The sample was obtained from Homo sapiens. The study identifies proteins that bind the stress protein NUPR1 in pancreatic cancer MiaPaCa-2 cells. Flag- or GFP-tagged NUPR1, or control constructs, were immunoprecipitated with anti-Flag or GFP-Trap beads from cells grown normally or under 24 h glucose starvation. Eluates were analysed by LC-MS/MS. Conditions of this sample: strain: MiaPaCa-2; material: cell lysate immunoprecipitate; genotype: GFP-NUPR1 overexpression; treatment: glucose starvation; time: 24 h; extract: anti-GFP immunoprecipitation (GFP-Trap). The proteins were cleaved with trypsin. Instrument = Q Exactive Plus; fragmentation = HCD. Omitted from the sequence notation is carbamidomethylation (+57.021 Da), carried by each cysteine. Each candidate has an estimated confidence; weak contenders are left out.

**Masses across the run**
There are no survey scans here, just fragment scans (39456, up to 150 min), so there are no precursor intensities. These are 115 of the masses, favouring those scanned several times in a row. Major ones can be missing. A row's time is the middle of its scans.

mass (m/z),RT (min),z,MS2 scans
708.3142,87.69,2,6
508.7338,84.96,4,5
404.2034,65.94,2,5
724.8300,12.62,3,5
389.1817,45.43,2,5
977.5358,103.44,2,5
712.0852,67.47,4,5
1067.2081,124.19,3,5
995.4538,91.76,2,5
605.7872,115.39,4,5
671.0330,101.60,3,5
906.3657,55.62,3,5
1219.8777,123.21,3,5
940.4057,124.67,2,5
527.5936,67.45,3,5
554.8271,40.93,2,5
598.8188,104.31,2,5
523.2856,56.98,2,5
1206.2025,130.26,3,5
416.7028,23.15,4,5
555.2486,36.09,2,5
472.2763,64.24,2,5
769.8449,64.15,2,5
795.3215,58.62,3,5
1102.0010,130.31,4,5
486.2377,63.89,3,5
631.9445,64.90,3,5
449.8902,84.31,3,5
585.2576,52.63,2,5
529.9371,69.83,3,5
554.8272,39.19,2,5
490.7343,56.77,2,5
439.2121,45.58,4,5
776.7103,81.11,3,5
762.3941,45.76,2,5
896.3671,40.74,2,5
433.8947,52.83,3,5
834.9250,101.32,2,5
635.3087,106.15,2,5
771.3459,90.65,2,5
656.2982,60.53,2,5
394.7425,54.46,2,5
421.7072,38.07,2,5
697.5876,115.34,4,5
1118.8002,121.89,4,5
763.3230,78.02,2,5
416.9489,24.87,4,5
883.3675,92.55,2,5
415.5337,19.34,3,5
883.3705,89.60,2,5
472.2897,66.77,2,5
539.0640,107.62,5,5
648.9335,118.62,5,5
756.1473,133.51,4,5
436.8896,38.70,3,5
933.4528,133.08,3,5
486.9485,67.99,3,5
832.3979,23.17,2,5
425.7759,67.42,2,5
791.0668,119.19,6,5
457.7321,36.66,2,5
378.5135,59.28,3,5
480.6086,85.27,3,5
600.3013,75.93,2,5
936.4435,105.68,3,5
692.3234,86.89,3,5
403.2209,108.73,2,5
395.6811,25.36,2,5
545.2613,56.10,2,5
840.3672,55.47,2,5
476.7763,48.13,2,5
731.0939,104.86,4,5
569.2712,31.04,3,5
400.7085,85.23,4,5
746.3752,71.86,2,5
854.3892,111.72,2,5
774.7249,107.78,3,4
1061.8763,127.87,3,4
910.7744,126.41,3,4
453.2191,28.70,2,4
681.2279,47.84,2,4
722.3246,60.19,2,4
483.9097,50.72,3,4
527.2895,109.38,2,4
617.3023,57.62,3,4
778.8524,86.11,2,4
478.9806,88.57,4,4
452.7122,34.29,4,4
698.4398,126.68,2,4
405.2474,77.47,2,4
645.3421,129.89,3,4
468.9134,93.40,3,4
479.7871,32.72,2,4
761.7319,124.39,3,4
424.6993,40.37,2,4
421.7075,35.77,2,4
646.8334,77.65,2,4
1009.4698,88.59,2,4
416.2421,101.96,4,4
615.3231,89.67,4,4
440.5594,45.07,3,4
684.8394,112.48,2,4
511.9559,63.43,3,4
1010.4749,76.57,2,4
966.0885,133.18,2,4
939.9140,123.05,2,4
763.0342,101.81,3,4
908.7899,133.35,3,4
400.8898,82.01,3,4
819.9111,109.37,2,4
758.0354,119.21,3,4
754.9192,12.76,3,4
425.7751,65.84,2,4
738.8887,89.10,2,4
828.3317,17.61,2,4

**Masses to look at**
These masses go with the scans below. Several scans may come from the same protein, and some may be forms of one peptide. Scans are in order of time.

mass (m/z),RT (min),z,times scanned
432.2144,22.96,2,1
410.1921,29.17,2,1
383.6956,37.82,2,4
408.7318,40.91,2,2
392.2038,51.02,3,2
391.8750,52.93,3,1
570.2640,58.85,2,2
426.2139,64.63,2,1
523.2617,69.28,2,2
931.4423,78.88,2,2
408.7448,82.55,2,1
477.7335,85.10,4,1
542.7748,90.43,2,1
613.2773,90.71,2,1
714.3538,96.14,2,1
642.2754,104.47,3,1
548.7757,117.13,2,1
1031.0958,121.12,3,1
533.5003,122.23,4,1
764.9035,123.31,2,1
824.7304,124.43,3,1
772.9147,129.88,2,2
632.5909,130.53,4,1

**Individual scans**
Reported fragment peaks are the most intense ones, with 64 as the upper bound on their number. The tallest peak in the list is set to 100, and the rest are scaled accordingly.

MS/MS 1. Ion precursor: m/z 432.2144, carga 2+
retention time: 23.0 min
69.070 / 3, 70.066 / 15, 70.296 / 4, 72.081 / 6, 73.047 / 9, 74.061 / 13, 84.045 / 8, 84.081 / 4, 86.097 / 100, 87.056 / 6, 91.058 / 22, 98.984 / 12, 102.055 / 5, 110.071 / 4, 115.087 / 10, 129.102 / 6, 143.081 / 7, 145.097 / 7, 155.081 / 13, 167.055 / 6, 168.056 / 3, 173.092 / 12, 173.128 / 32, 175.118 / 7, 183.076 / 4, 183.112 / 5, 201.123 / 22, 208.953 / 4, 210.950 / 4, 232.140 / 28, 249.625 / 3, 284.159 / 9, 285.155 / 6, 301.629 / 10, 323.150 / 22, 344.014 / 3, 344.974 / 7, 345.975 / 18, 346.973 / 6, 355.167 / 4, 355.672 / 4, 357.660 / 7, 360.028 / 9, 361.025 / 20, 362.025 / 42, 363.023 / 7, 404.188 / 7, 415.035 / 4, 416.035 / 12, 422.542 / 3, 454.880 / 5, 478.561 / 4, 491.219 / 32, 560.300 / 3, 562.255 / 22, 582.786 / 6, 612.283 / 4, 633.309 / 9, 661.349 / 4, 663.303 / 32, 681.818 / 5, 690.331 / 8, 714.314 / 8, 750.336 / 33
Peaks accounted for: 74.061 (immonium T), 86.097 (immonium L/I), 145.097 (int. TA-CO), 155.081 (int. TA-H2O), 173.092 (int. TA), 173.128 (a2), 175.118 (y1), 183.112 (b2-H2O), 201.123 (b2), 232.140 (y2), 284.159 (b3-H2O), 323.150 (y7-H2O++), 404.188 (y4), 491.219 (y5), 562.255 (y6), 663.303 (y7), 750.336 (y8)
Call: ISTASGDGR
Chance of being right: 99%

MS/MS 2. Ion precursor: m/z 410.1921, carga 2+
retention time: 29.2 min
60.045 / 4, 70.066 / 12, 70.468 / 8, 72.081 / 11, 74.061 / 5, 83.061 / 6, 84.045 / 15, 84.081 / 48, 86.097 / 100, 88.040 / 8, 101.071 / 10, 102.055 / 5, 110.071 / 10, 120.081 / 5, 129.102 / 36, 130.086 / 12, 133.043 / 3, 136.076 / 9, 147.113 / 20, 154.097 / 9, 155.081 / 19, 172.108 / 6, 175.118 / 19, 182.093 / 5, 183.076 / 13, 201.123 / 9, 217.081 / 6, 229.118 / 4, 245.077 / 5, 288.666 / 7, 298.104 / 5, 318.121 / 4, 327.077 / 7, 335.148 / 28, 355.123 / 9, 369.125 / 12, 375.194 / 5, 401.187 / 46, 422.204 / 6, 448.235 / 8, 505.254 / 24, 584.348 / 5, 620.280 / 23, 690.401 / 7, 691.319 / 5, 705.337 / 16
Peaks accounted for: 84.045 (immonium Q-NH3), 86.097 (immonium L/I), 88.040 (immonium D), 101.071 (a1), 133.043 (immonium C(cam)), 172.108 (a2), 175.118 (y1), 182.093 (b2-H2O), 183.076 (b2-NH3), 298.104 (b3-NH3), 318.121 (y2-NH3), 335.148 (y2), 355.123 (b4-NH3), 401.187 (precursor-H2O++), 448.235 (y3), 505.254 (y4), 620.280 (y5), 691.319 (y6)
Call: QADGLCR
Chance of being right: 99%

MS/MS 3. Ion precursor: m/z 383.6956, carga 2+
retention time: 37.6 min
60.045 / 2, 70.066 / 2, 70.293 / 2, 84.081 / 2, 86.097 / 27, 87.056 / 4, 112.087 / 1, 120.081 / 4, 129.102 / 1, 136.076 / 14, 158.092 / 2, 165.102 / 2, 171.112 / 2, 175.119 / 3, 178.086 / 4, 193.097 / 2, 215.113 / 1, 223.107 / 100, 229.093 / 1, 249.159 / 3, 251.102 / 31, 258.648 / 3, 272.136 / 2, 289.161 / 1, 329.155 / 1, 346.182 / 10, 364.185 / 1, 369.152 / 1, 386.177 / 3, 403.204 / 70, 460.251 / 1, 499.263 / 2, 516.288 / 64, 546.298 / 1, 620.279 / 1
Peaks accounted for: 60.045 (immonium S), 86.097 (immonium L/I), 87.056 (immonium N), 112.087 (immonium R-NH3), 136.076 (immonium Y), 158.092 (y1-NH3), 171.112 (int. LG), 175.119 (y1), 215.113 (y2-NH3), 223.107 (a2), 229.093 (int. GNG), 251.102 (b2), 258.648 (y5++), 329.155 (y3-NH3), 346.182 (y3), 364.185 (b3), 386.177 (y4-NH3), 403.204 (y4), 499.263 (y5-NH3), 516.288 (y5)
Call: YSLGNGR
Chance of being right: 90%

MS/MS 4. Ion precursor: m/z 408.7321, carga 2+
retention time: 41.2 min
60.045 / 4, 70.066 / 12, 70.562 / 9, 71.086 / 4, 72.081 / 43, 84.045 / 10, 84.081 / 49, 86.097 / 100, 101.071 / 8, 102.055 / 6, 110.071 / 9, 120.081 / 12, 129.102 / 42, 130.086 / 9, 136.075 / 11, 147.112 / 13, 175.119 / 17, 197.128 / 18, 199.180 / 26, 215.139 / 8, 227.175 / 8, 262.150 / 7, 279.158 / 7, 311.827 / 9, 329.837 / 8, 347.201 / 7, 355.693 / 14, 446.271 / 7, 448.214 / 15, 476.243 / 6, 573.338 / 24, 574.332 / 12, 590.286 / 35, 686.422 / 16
Peaks accounted for: 84.045 (immonium E-H2O), 86.097 (immonium L/I), 102.055 (immonium E), 175.119 (y1), 199.180 (a2), 227.175 (b2), 347.201 (y3), 476.243 (y4), 590.286 (y5)
Call: LLNEATR
Chance of being right: 60%

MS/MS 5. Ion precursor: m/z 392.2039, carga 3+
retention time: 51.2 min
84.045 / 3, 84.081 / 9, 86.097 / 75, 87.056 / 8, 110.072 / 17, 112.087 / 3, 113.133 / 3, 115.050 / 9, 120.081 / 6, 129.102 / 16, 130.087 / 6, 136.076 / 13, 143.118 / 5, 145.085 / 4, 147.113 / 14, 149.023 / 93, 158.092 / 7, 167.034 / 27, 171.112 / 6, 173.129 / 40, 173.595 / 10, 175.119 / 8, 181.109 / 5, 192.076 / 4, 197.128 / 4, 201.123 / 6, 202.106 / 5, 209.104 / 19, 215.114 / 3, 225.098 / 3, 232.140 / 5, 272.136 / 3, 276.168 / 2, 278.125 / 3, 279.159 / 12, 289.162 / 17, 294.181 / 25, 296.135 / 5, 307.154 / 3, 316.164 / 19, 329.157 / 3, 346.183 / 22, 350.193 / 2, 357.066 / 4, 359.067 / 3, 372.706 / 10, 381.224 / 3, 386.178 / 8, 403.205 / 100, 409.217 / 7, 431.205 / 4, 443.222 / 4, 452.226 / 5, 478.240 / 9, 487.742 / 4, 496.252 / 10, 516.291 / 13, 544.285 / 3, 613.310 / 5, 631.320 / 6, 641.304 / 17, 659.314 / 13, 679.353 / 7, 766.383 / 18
Peaks accounted for: 84.045 (immonium E-H2O), 84.081 (immonium K-NH3), 86.097 (immonium L/I), 87.056 (immonium N), 112.087 (immonium R-NH3), 145.085 (y2++), 158.092 (y1-NH3), 175.119 (y1), 202.106 (y3++), 272.136 (y2-NH3), 289.162 (y2), 386.178 (y3-NH3), 403.205 (y3), 516.291 (y4), 631.320 (a5), 641.304 (b5-H2O), 659.314 (b5)
Call: EQIKCLNNR
Chance of being right: 95%

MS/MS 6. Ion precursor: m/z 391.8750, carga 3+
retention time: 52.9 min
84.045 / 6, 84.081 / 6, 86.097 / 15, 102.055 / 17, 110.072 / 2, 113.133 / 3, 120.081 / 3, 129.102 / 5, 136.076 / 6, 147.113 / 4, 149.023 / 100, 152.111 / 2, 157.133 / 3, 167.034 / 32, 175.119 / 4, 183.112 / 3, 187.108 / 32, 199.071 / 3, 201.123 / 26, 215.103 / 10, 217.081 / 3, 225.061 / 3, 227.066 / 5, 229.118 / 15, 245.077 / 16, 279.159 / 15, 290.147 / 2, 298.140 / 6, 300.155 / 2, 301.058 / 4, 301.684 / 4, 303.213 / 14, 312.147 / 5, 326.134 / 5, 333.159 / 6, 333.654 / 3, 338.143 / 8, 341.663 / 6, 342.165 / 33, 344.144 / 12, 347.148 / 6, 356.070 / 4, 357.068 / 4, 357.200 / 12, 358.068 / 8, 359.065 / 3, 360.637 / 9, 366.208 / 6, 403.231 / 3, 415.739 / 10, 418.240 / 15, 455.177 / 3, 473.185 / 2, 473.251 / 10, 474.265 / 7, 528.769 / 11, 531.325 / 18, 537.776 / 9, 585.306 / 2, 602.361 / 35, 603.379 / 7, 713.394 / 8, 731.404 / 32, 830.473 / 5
Peaks accounted for: 84.045 (immonium E-H2O), 84.081 (immonium K-NH3), 86.097 (immonium L/I), 102.055 (immonium E), 129.102 (y1-H2O), 147.113 (y1), 152.111 (y2++), 201.123 (a2), 229.118 (b2), 300.155 (int. VEA), 301.684 (y5++), 303.213 (y2), 326.134 (b3-H2O), 344.144 (b3), 357.200 (y6-H2O++), 366.208 (y6++), 415.739 (y7++), 418.240 (y3), 473.185 (int. EDVE), 473.251 (y8++), 528.769 (y9-H2O++), 531.325 (y4), 537.776 (y9++), 602.361 (y5), 713.394 (y6-H2O), 731.404 (y6), 830.473 (y7)
Call: VEDVEALDRK
Chance of being right: 99%

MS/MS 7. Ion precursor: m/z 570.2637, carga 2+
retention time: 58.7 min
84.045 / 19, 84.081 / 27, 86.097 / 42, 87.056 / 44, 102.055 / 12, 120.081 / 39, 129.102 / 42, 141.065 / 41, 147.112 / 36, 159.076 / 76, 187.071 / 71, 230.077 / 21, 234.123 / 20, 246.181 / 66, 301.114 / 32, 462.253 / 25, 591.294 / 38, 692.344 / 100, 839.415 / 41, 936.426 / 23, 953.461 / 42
Peaks accounted for: 84.045 (immonium E-H2O), 84.081 (immonium K-NH3), 87.056 (immonium N), 102.055 (immonium E), 120.081 (immonium F), 129.102 (y1-H2O), 147.112 (y1), 159.076 (a2), 187.071 (b2), 246.181 (y2), 301.114 (b3), 462.253 (y4), 591.294 (y5), 692.344 (y6), 839.415 (y7), 936.426 (y8-NH3), 953.461 (y8)
Call: GENFTETDVK
Chance of being right: 99%

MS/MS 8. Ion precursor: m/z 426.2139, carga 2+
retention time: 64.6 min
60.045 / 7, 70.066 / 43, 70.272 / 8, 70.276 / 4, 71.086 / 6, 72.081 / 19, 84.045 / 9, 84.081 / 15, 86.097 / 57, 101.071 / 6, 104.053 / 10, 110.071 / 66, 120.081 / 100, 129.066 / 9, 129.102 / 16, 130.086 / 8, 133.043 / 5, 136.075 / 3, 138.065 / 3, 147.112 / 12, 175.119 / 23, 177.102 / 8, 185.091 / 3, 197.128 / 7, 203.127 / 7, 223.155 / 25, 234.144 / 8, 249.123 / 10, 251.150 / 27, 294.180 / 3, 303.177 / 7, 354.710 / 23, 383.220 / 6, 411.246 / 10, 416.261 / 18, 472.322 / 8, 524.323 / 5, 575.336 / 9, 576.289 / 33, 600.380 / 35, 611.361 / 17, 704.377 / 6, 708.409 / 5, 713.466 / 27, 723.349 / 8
Peaks accounted for: 84.045 (immonium Q-NH3), 86.097 (immonium L/I), 101.071 (a2), 120.081 (immonium F), 129.066 (b2), 133.043 (immonium C(cam)), 175.119 (y1), 303.177 (y2), 416.261 (y3), 576.289 (y4)
Call: AGFCIQR
Chance of being right: 98%

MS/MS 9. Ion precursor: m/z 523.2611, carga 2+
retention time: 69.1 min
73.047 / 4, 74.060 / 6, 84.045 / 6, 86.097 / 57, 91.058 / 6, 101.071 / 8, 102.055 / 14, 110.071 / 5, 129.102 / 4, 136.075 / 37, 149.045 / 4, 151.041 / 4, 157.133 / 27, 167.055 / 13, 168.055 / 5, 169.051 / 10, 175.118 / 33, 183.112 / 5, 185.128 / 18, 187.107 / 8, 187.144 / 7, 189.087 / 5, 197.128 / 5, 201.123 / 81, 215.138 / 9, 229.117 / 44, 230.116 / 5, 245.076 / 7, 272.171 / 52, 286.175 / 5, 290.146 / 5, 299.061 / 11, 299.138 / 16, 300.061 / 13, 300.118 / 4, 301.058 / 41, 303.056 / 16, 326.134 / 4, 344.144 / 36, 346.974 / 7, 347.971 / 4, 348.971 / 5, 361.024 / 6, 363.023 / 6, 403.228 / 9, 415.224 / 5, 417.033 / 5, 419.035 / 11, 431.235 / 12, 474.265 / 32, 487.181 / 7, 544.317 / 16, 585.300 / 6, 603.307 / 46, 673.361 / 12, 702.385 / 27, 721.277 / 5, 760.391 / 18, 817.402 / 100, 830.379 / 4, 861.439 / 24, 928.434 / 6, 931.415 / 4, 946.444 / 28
Against scan 6, the neutral mass is about 128.10 Da lighter. Shared peaks include that scan's b2 and b3. Shifted by that mass: that scan's y2 to 175.118 (y1 here), y3 to 290.146 (y2 here), y4 to 403.228 (y3 here), y5 to 474.265 (y4 here), y6 to 603.307 (y5 here).
Peaks accounted for: 84.045 (immonium E-H2O), 86.097 (immonium L/I), 102.055 (immonium E), 157.133 (int. AL-CO), 175.118 (y1), 185.128 (int. AL), 201.123 (a2), 229.117 (b2), 245.076 (int. ED), 290.146 (y2), 326.134 (b3-H2O), 344.144 (b3), 403.228 (y3), 474.265 (y4), 585.300 (y5-H2O), 603.307 (y5), 817.402 (y7), 928.434 (y8-H2O), 946.444 (y8)
Call: VEDVEALDR
Chance of being right: 99%

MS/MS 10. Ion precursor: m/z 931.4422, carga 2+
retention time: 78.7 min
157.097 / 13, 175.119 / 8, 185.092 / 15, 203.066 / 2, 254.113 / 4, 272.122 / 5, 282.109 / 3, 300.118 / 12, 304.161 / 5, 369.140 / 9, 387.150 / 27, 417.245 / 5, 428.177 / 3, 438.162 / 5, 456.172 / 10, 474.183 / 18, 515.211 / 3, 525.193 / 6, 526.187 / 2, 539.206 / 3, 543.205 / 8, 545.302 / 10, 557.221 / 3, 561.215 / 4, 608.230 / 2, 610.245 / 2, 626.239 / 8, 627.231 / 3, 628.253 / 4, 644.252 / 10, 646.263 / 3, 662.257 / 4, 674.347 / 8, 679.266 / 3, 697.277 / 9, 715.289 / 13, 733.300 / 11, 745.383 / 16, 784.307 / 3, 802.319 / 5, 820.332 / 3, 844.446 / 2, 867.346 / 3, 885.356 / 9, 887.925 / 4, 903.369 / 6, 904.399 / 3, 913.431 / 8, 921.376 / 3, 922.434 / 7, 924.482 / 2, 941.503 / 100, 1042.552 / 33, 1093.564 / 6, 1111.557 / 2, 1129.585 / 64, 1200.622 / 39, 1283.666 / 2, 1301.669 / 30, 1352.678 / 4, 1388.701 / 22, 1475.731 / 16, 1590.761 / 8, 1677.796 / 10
Peaks accounted for: 157.097 (a2), 175.119 (y1), 185.092 (b2), 203.066 (int. SD), 254.113 (b3-H2O), 272.122 (b3), 282.109 (int. PSD-H2O), 300.118 (int. PSD), 304.161 (y2), 369.140 (b4-H2O), 387.150 (b4), 417.245 (y3), 456.172 (b5-H2O), 474.183 (b5), 543.205 (b6-H2O), 545.302 (y4), 561.215 (b6), 644.252 (b7-H2O), 662.257 (b7), 674.347 (y5), 715.289 (b8-H2O), 733.300 (b8), 745.383 (y6), 802.319 (b9-H2O), 820.332 (b9), 844.446 (y7), 887.925 (y17++), 903.369 (b10-H2O), 921.376 (b10), 922.434 (precursor-H2O++), 924.482 (y8-NH3), 941.503 (y8), 1042.552 (y9), 1129.585 (y10), 1200.622 (y11), 1283.666 (y12-H2O), 1301.669 (y12), 1388.701 (y13), 1475.731 (y14), 1590.761 (y15), 1677.796 (y16)
Call: SPSDSSTASTPVAEQIER
Chance of being right: 99%

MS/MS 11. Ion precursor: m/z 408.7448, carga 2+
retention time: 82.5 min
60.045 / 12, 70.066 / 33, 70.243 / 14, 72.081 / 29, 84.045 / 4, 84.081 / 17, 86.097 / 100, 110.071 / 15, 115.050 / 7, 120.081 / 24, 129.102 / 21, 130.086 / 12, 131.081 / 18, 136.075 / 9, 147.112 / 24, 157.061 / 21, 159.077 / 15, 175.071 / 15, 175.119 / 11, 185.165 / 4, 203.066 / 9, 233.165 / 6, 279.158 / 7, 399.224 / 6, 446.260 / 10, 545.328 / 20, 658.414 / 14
Peaks accounted for: 60.045 (immonium S), 72.081 (immonium V), 84.081 (immonium K-NH3), 86.097 (immonium L/I), 129.102 (y1-H2O), 130.086 (y1-NH3), 131.081 (a2), 147.112 (y1), 159.077 (b2), 399.224 (int. LVDA), 446.260 (y4), 545.328 (y5), 658.414 (y6)
Call: ASLVDAIK
Chance of being right: 98%

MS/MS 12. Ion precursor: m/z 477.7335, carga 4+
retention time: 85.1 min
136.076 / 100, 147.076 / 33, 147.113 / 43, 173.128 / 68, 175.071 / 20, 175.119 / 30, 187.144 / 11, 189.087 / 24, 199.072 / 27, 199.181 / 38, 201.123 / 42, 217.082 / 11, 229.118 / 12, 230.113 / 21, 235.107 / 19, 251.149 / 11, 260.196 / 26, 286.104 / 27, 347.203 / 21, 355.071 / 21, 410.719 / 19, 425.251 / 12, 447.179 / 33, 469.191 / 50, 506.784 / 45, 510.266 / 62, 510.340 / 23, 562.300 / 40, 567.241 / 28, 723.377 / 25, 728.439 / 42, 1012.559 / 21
Peaks accounted for: 136.076 (immonium Y), 147.076 (a2), 147.113 (y1), 175.071 (b2), 187.144 (y3++), 260.196 (y2), 286.104 (b3-H2O), 425.251 (y7++), 506.784 (y8++), 510.340 (y4), 562.300 (y9-NH3++), 1012.559 (y8)
Call: SSESEFTQYTTHHILK
Chance of being right: 90%

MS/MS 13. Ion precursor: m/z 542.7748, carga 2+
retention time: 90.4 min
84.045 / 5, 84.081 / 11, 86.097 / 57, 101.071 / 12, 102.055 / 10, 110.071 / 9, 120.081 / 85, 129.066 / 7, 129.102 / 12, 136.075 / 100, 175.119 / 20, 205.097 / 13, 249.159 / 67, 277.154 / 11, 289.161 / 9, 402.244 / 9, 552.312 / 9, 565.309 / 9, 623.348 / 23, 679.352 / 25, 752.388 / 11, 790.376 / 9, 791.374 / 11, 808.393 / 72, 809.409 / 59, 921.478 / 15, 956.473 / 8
Peaks accounted for: 84.045 (immonium E-H2O), 86.097 (immonium L/I), 102.055 (immonium E), 136.075 (immonium Y), 175.119 (y1), 249.159 (a2), 277.154 (b2), 289.161 (y2), 402.244 (y3), 565.309 (y4), 679.352 (y5), 790.376 (y6-H2O), 791.374 (y6-NH3), 808.393 (y6), 921.478 (y7)
Call: YLENYLNR
Chance of being right: 99%

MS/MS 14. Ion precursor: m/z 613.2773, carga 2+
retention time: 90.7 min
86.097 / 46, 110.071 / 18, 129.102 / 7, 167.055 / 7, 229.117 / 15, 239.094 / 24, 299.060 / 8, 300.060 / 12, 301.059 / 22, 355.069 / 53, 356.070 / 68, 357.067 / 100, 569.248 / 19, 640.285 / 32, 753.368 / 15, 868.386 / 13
Peaks accounted for: 86.097 (immonium L/I), 229.117 (b2), 569.248 (y4), 640.285 (y5), 753.368 (y6), 868.386 (y7)
Call: LDEDLAAYCR
Chance of being right: 99%

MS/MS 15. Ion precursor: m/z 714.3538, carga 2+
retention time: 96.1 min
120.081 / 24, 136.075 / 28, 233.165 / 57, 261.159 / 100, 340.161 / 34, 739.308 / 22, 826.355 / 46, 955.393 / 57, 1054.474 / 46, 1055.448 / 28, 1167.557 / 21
Peaks accounted for: 120.081 (immonium F), 233.165 (a2), 261.159 (b2), 739.308 (y7), 826.355 (y8), 955.393 (y9), 1054.474 (y10), 1167.557 (y11)
Call: LFIVESN[+0.9840]SSSSTR
Chance of being right: 75%

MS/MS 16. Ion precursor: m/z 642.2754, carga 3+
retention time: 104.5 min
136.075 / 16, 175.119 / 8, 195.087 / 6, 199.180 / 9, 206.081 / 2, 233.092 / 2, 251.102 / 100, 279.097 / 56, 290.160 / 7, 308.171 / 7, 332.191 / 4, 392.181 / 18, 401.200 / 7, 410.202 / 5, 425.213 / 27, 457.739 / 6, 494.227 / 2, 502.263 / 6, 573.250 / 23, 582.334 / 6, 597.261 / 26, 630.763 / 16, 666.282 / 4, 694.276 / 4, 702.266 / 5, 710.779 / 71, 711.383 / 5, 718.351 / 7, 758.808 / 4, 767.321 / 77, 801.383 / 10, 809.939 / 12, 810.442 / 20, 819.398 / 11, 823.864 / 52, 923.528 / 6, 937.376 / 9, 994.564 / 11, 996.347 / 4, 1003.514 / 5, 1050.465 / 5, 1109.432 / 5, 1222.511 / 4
Peaks accounted for: 136.075 (immonium Y), 175.119 (y1), 251.102 (a2), 279.097 (b2), 392.181 (b3), 425.213 (y3), 573.250 (y9++), 597.261 (y5), 630.763 (y10++), 694.276 (y6-H2O), 702.266 (y11-NH3++), 710.779 (y11++), 758.808 (y12-NH3++), 767.321 (y12++), 823.864 (y13++)
Call: DYLLCDYNRDGDSYR
Chance of being right: 99%
Likely co-fragmented peptide: HGLPPSETIAIVEHINAK (3+, m/z 642.69): 195.087 (b2), 308.171 (b3), 332.191 (y3), 582.334 (y5), 718.351 (b7), 810.442 (y7), 819.398 (b8), 923.528 (y8), 994.564 (y9), 1003.514 (b10)

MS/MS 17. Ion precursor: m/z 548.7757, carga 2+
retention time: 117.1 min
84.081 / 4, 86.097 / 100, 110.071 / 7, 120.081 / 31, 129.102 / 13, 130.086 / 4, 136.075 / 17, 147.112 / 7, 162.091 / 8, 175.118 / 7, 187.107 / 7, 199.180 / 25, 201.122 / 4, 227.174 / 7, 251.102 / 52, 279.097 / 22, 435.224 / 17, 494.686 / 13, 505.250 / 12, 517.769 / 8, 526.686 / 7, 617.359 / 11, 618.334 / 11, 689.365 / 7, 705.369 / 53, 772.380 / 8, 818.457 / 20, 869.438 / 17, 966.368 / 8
Peaks accounted for: 86.097 (immonium L/I), 136.075 (immonium Y), 175.118 (y1), 201.122 (int. IS), 251.102 (a2), 279.097 (b2), 505.250 (y4), 618.334 (y5), 705.369 (y6), 818.457 (y7)
Call: DYISICGLR
Chance of being right: 99%

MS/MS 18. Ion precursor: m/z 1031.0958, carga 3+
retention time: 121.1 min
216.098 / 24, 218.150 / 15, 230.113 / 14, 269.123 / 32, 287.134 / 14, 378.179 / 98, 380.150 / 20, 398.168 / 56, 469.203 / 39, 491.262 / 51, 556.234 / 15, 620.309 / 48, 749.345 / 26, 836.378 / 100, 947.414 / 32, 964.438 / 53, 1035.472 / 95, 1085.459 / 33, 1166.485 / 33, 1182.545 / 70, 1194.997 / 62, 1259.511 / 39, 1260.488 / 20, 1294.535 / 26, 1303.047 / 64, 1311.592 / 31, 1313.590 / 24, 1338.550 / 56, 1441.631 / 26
Peaks accounted for: 216.098 (int. SQ), 218.150 (y2), 230.113 (int. TQ), 269.123 (int. GTQ-H2O), 287.134 (int. GTQ), 378.179 (y3), 398.168 (b4-H2O), 469.203 (b5-H2O), 491.262 (y4), 556.234 (b6-H2O), 620.309 (y5), 749.345 (y6), 836.378 (y7), 947.414 (y8-NH3), 964.438 (y8), 1035.472 (y9), 1166.485 (y19++), 1182.545 (y10), 1194.997 (y20++), 1259.511 (y21++), 1294.535 (y22-NH3++), 1303.047 (y22++), 1311.592 (y11), 1338.550 (y23++)
Call: EGTQASEGYFSQSQEEEFAQSEELCAK plus a sodium ion in place of a proton (+21.982 Da), site not determined
Chance of being right: 90%

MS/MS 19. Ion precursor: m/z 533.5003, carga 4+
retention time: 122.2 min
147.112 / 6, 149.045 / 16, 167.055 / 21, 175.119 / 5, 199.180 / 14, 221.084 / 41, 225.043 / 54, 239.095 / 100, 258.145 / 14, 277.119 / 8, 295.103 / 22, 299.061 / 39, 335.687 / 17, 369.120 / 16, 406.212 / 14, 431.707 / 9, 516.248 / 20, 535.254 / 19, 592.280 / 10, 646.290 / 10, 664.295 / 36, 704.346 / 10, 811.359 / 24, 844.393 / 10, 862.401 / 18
Peaks accounted for: 147.112 (y1), 258.145 (y2-NH3), 406.212 (y3), 516.248 (b9++), 535.254 (y4), 646.290 (y5-H2O), 664.295 (y5), 811.359 (y6)
Call: GKHDFIGEFSTTFEEMQK
Chance of being right: 90%

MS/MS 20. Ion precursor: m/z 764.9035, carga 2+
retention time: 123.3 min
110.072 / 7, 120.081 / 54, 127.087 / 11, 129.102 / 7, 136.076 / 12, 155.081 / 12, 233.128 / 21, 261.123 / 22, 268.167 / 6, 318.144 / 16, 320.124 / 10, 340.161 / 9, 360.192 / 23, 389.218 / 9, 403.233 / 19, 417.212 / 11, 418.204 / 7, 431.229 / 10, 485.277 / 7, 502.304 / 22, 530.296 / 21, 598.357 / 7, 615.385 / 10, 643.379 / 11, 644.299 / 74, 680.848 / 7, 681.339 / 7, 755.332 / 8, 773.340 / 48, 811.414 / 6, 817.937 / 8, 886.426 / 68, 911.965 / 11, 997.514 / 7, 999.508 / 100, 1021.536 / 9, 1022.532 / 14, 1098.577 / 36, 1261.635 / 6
Peaks accounted for: 127.087 (int. GP-CO), 136.076 (immonium Y), 155.081 (int. GP), 233.128 (int. PY-CO), 261.123 (int. PY), 268.167 (b3), 318.144 (int. GPY), 360.192 (int. PYV), 403.233 (a4), 417.212 (int. GPYV), 418.204 (y4), 431.229 (b4), 502.304 (a5), 530.296 (b5), 615.385 (a6), 643.379 (b6), 644.299 (y6), 755.332 (y7-H2O), 773.340 (y7), 886.426 (y8), 999.508 (y9), 1098.577 (y10), 1261.635 (y11)
Call: LGPYVLLEPEEGGR
Chance of being right: 99%

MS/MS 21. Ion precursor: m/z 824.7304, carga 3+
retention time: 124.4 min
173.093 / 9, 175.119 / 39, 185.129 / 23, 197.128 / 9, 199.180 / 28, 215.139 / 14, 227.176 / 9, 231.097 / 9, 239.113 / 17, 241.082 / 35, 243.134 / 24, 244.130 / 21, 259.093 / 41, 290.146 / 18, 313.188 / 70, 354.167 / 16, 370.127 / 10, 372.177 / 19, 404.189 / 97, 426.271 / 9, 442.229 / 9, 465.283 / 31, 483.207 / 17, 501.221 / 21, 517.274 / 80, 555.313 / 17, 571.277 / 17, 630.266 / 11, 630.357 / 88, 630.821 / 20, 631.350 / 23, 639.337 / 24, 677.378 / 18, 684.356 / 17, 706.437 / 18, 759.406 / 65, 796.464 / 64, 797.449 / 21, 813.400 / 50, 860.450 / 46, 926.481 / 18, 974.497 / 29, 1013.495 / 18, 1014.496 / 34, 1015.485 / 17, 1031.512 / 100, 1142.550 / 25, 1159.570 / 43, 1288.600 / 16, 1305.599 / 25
Peaks accounted for: 175.119 (y1), 185.129 (b2), 199.180 (int. LI-CO), 215.139 (int. LE-CO), 227.176 (int. LI), 231.097 (int. TE), 241.082 (int. EE-H2O), 243.134 (int. LE), 259.093 (int. EE), 290.146 (y2), 313.188 (b3), 354.167 (int. LEE-H2O), 372.177 (int. LEE), 404.189 (y3), 426.271 (b4), 442.229 (int. AQLE), 501.221 (int. LEEE), 517.274 (y4), 555.313 (b5), 630.357 (y5), 684.356 (b6), 759.406 (y6), 813.400 (b7), 860.450 (y7), 926.481 (b8), 974.497 (y8), 1013.495 (y9-H2O), 1031.512 (y9), 1142.550 (y10-NH3), 1159.570 (y10)
Call: IAQLEEELEEEQGNTELINDR
Chance of being right: 99%

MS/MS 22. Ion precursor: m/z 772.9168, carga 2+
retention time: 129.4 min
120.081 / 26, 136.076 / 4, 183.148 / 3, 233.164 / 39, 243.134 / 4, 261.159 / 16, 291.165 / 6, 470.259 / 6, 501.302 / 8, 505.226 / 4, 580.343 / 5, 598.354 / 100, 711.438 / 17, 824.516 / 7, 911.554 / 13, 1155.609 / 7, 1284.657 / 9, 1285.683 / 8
Peaks accounted for: 120.081 (immonium F), 233.164 (a2), 243.134 (int. LE), 261.159 (b2), 291.165 (y3), 501.302 (y5), 505.226 (b4), 580.343 (y6-H2O), 598.354 (y6), 711.438 (y7), 824.516 (y8), 911.554 (y9), 1155.609 (y11), 1284.657 (y12)
Call: FLEDESLLPPLGSK
Chance of being right: 99%

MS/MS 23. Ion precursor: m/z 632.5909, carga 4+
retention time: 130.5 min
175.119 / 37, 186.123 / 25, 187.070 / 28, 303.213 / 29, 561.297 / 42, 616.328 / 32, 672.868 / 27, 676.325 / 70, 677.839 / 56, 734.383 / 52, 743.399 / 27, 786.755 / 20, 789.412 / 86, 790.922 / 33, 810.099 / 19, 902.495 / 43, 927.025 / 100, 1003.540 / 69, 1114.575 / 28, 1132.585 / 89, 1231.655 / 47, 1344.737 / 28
Peaks accounted for: 175.119 (y1), 303.213 (y2), 561.297 (y4), 616.328 (y10++), 672.868 (y11++), 676.325 (y5), 743.399 (y20+++), 789.412 (y6), 810.099 (y22+++), 902.495 (y7), 927.025 (y17++), 1003.540 (y8), 1114.575 (y9-H2O), 1132.585 (y9), 1231.655 (y10), 1344.737 (y11)
Call: VAESCKPGAGLLLVETLLDEEKR
Chance of being right: 99%

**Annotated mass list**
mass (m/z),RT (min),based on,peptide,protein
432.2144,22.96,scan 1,ISTASGDGR,GNAS
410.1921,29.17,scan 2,QADGLCR,LYN
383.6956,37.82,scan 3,YSLGNGR,CNP
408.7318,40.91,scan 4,LLNEATR (uncertain),"MYO10 (or a close relative), if the peptide is right"
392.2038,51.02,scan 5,EQIKCLNNR,-
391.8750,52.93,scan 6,VEDVEALDRK,PYGB
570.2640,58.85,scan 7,GENFTETDVK,PRNP
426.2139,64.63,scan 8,AGFCIQR,CAMKMT
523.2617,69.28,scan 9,VEDVEALDR,PYGB
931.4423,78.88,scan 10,SPSDSSTASTPVAEQIER,DBN1
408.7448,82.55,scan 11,ASLVDAIK,CAMKMT
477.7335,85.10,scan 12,SSESEFTQYTTHHILK,ITPRID2
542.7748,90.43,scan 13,YLENYLNR,PLD2
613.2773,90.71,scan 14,LDEDLAAYCR,CNP
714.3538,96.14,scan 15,LFIVESN[+0.9840]SSSSTR (uncertain),"GCLM, if the peptide is right"
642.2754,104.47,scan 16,DYLLCDYNRDGDSYR,CAPZB
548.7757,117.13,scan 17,DYISICGLR,PLD2
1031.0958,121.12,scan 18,EGTQASEGYFSQSQEEEFAQSEELCAK + a sodium ion in place of a proton (+21.982 Da) (site open),DBN1
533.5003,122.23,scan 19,GKHDFIGEFSTTFEEMQK,CPNE7
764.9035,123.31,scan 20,LGPYVLLEPEEGGR,TRIB3
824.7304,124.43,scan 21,IAQLEEELEEEQGNTELINDR,MYH9
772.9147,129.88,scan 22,FLEDESLLPPLGSK,PLD2
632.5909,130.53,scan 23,VAESCKPGAGLLLVETLLDEEKR,ASMTL

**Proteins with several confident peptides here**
- Scans 3 and 14: 2 peptides of 2',3'-cyclic-nucleotide 3'-phosphodiesterase (CNP, P09543). These scans cover residues 103-112 and 373-379 of its 421 residues.
- Scans 6 and 9: 2 peptides of Glycogen phosphorylase, brain form (PYGB, P11216). These scans cover residues 716-725 of its 843 residues.
- Scans 8 and 11: 2 peptides of Calmodulin-lysine N-methyltransferase (CAMKMT, Q7Z624). These scans cover residues 241-248 and 278-284 of its 323 residues.
- Scans 10 and 18: 2 peptides of Drebrin (DBN1, Q16643). These scans cover residues 337-354 and 589-615 of its 649 residues.
- Scans 13, 17 and 22: 3 peptides of Phospholipase D2 (PLD2, O14939). These scans cover residues 165-172, 731-739 and 910-923 of its 933 residues.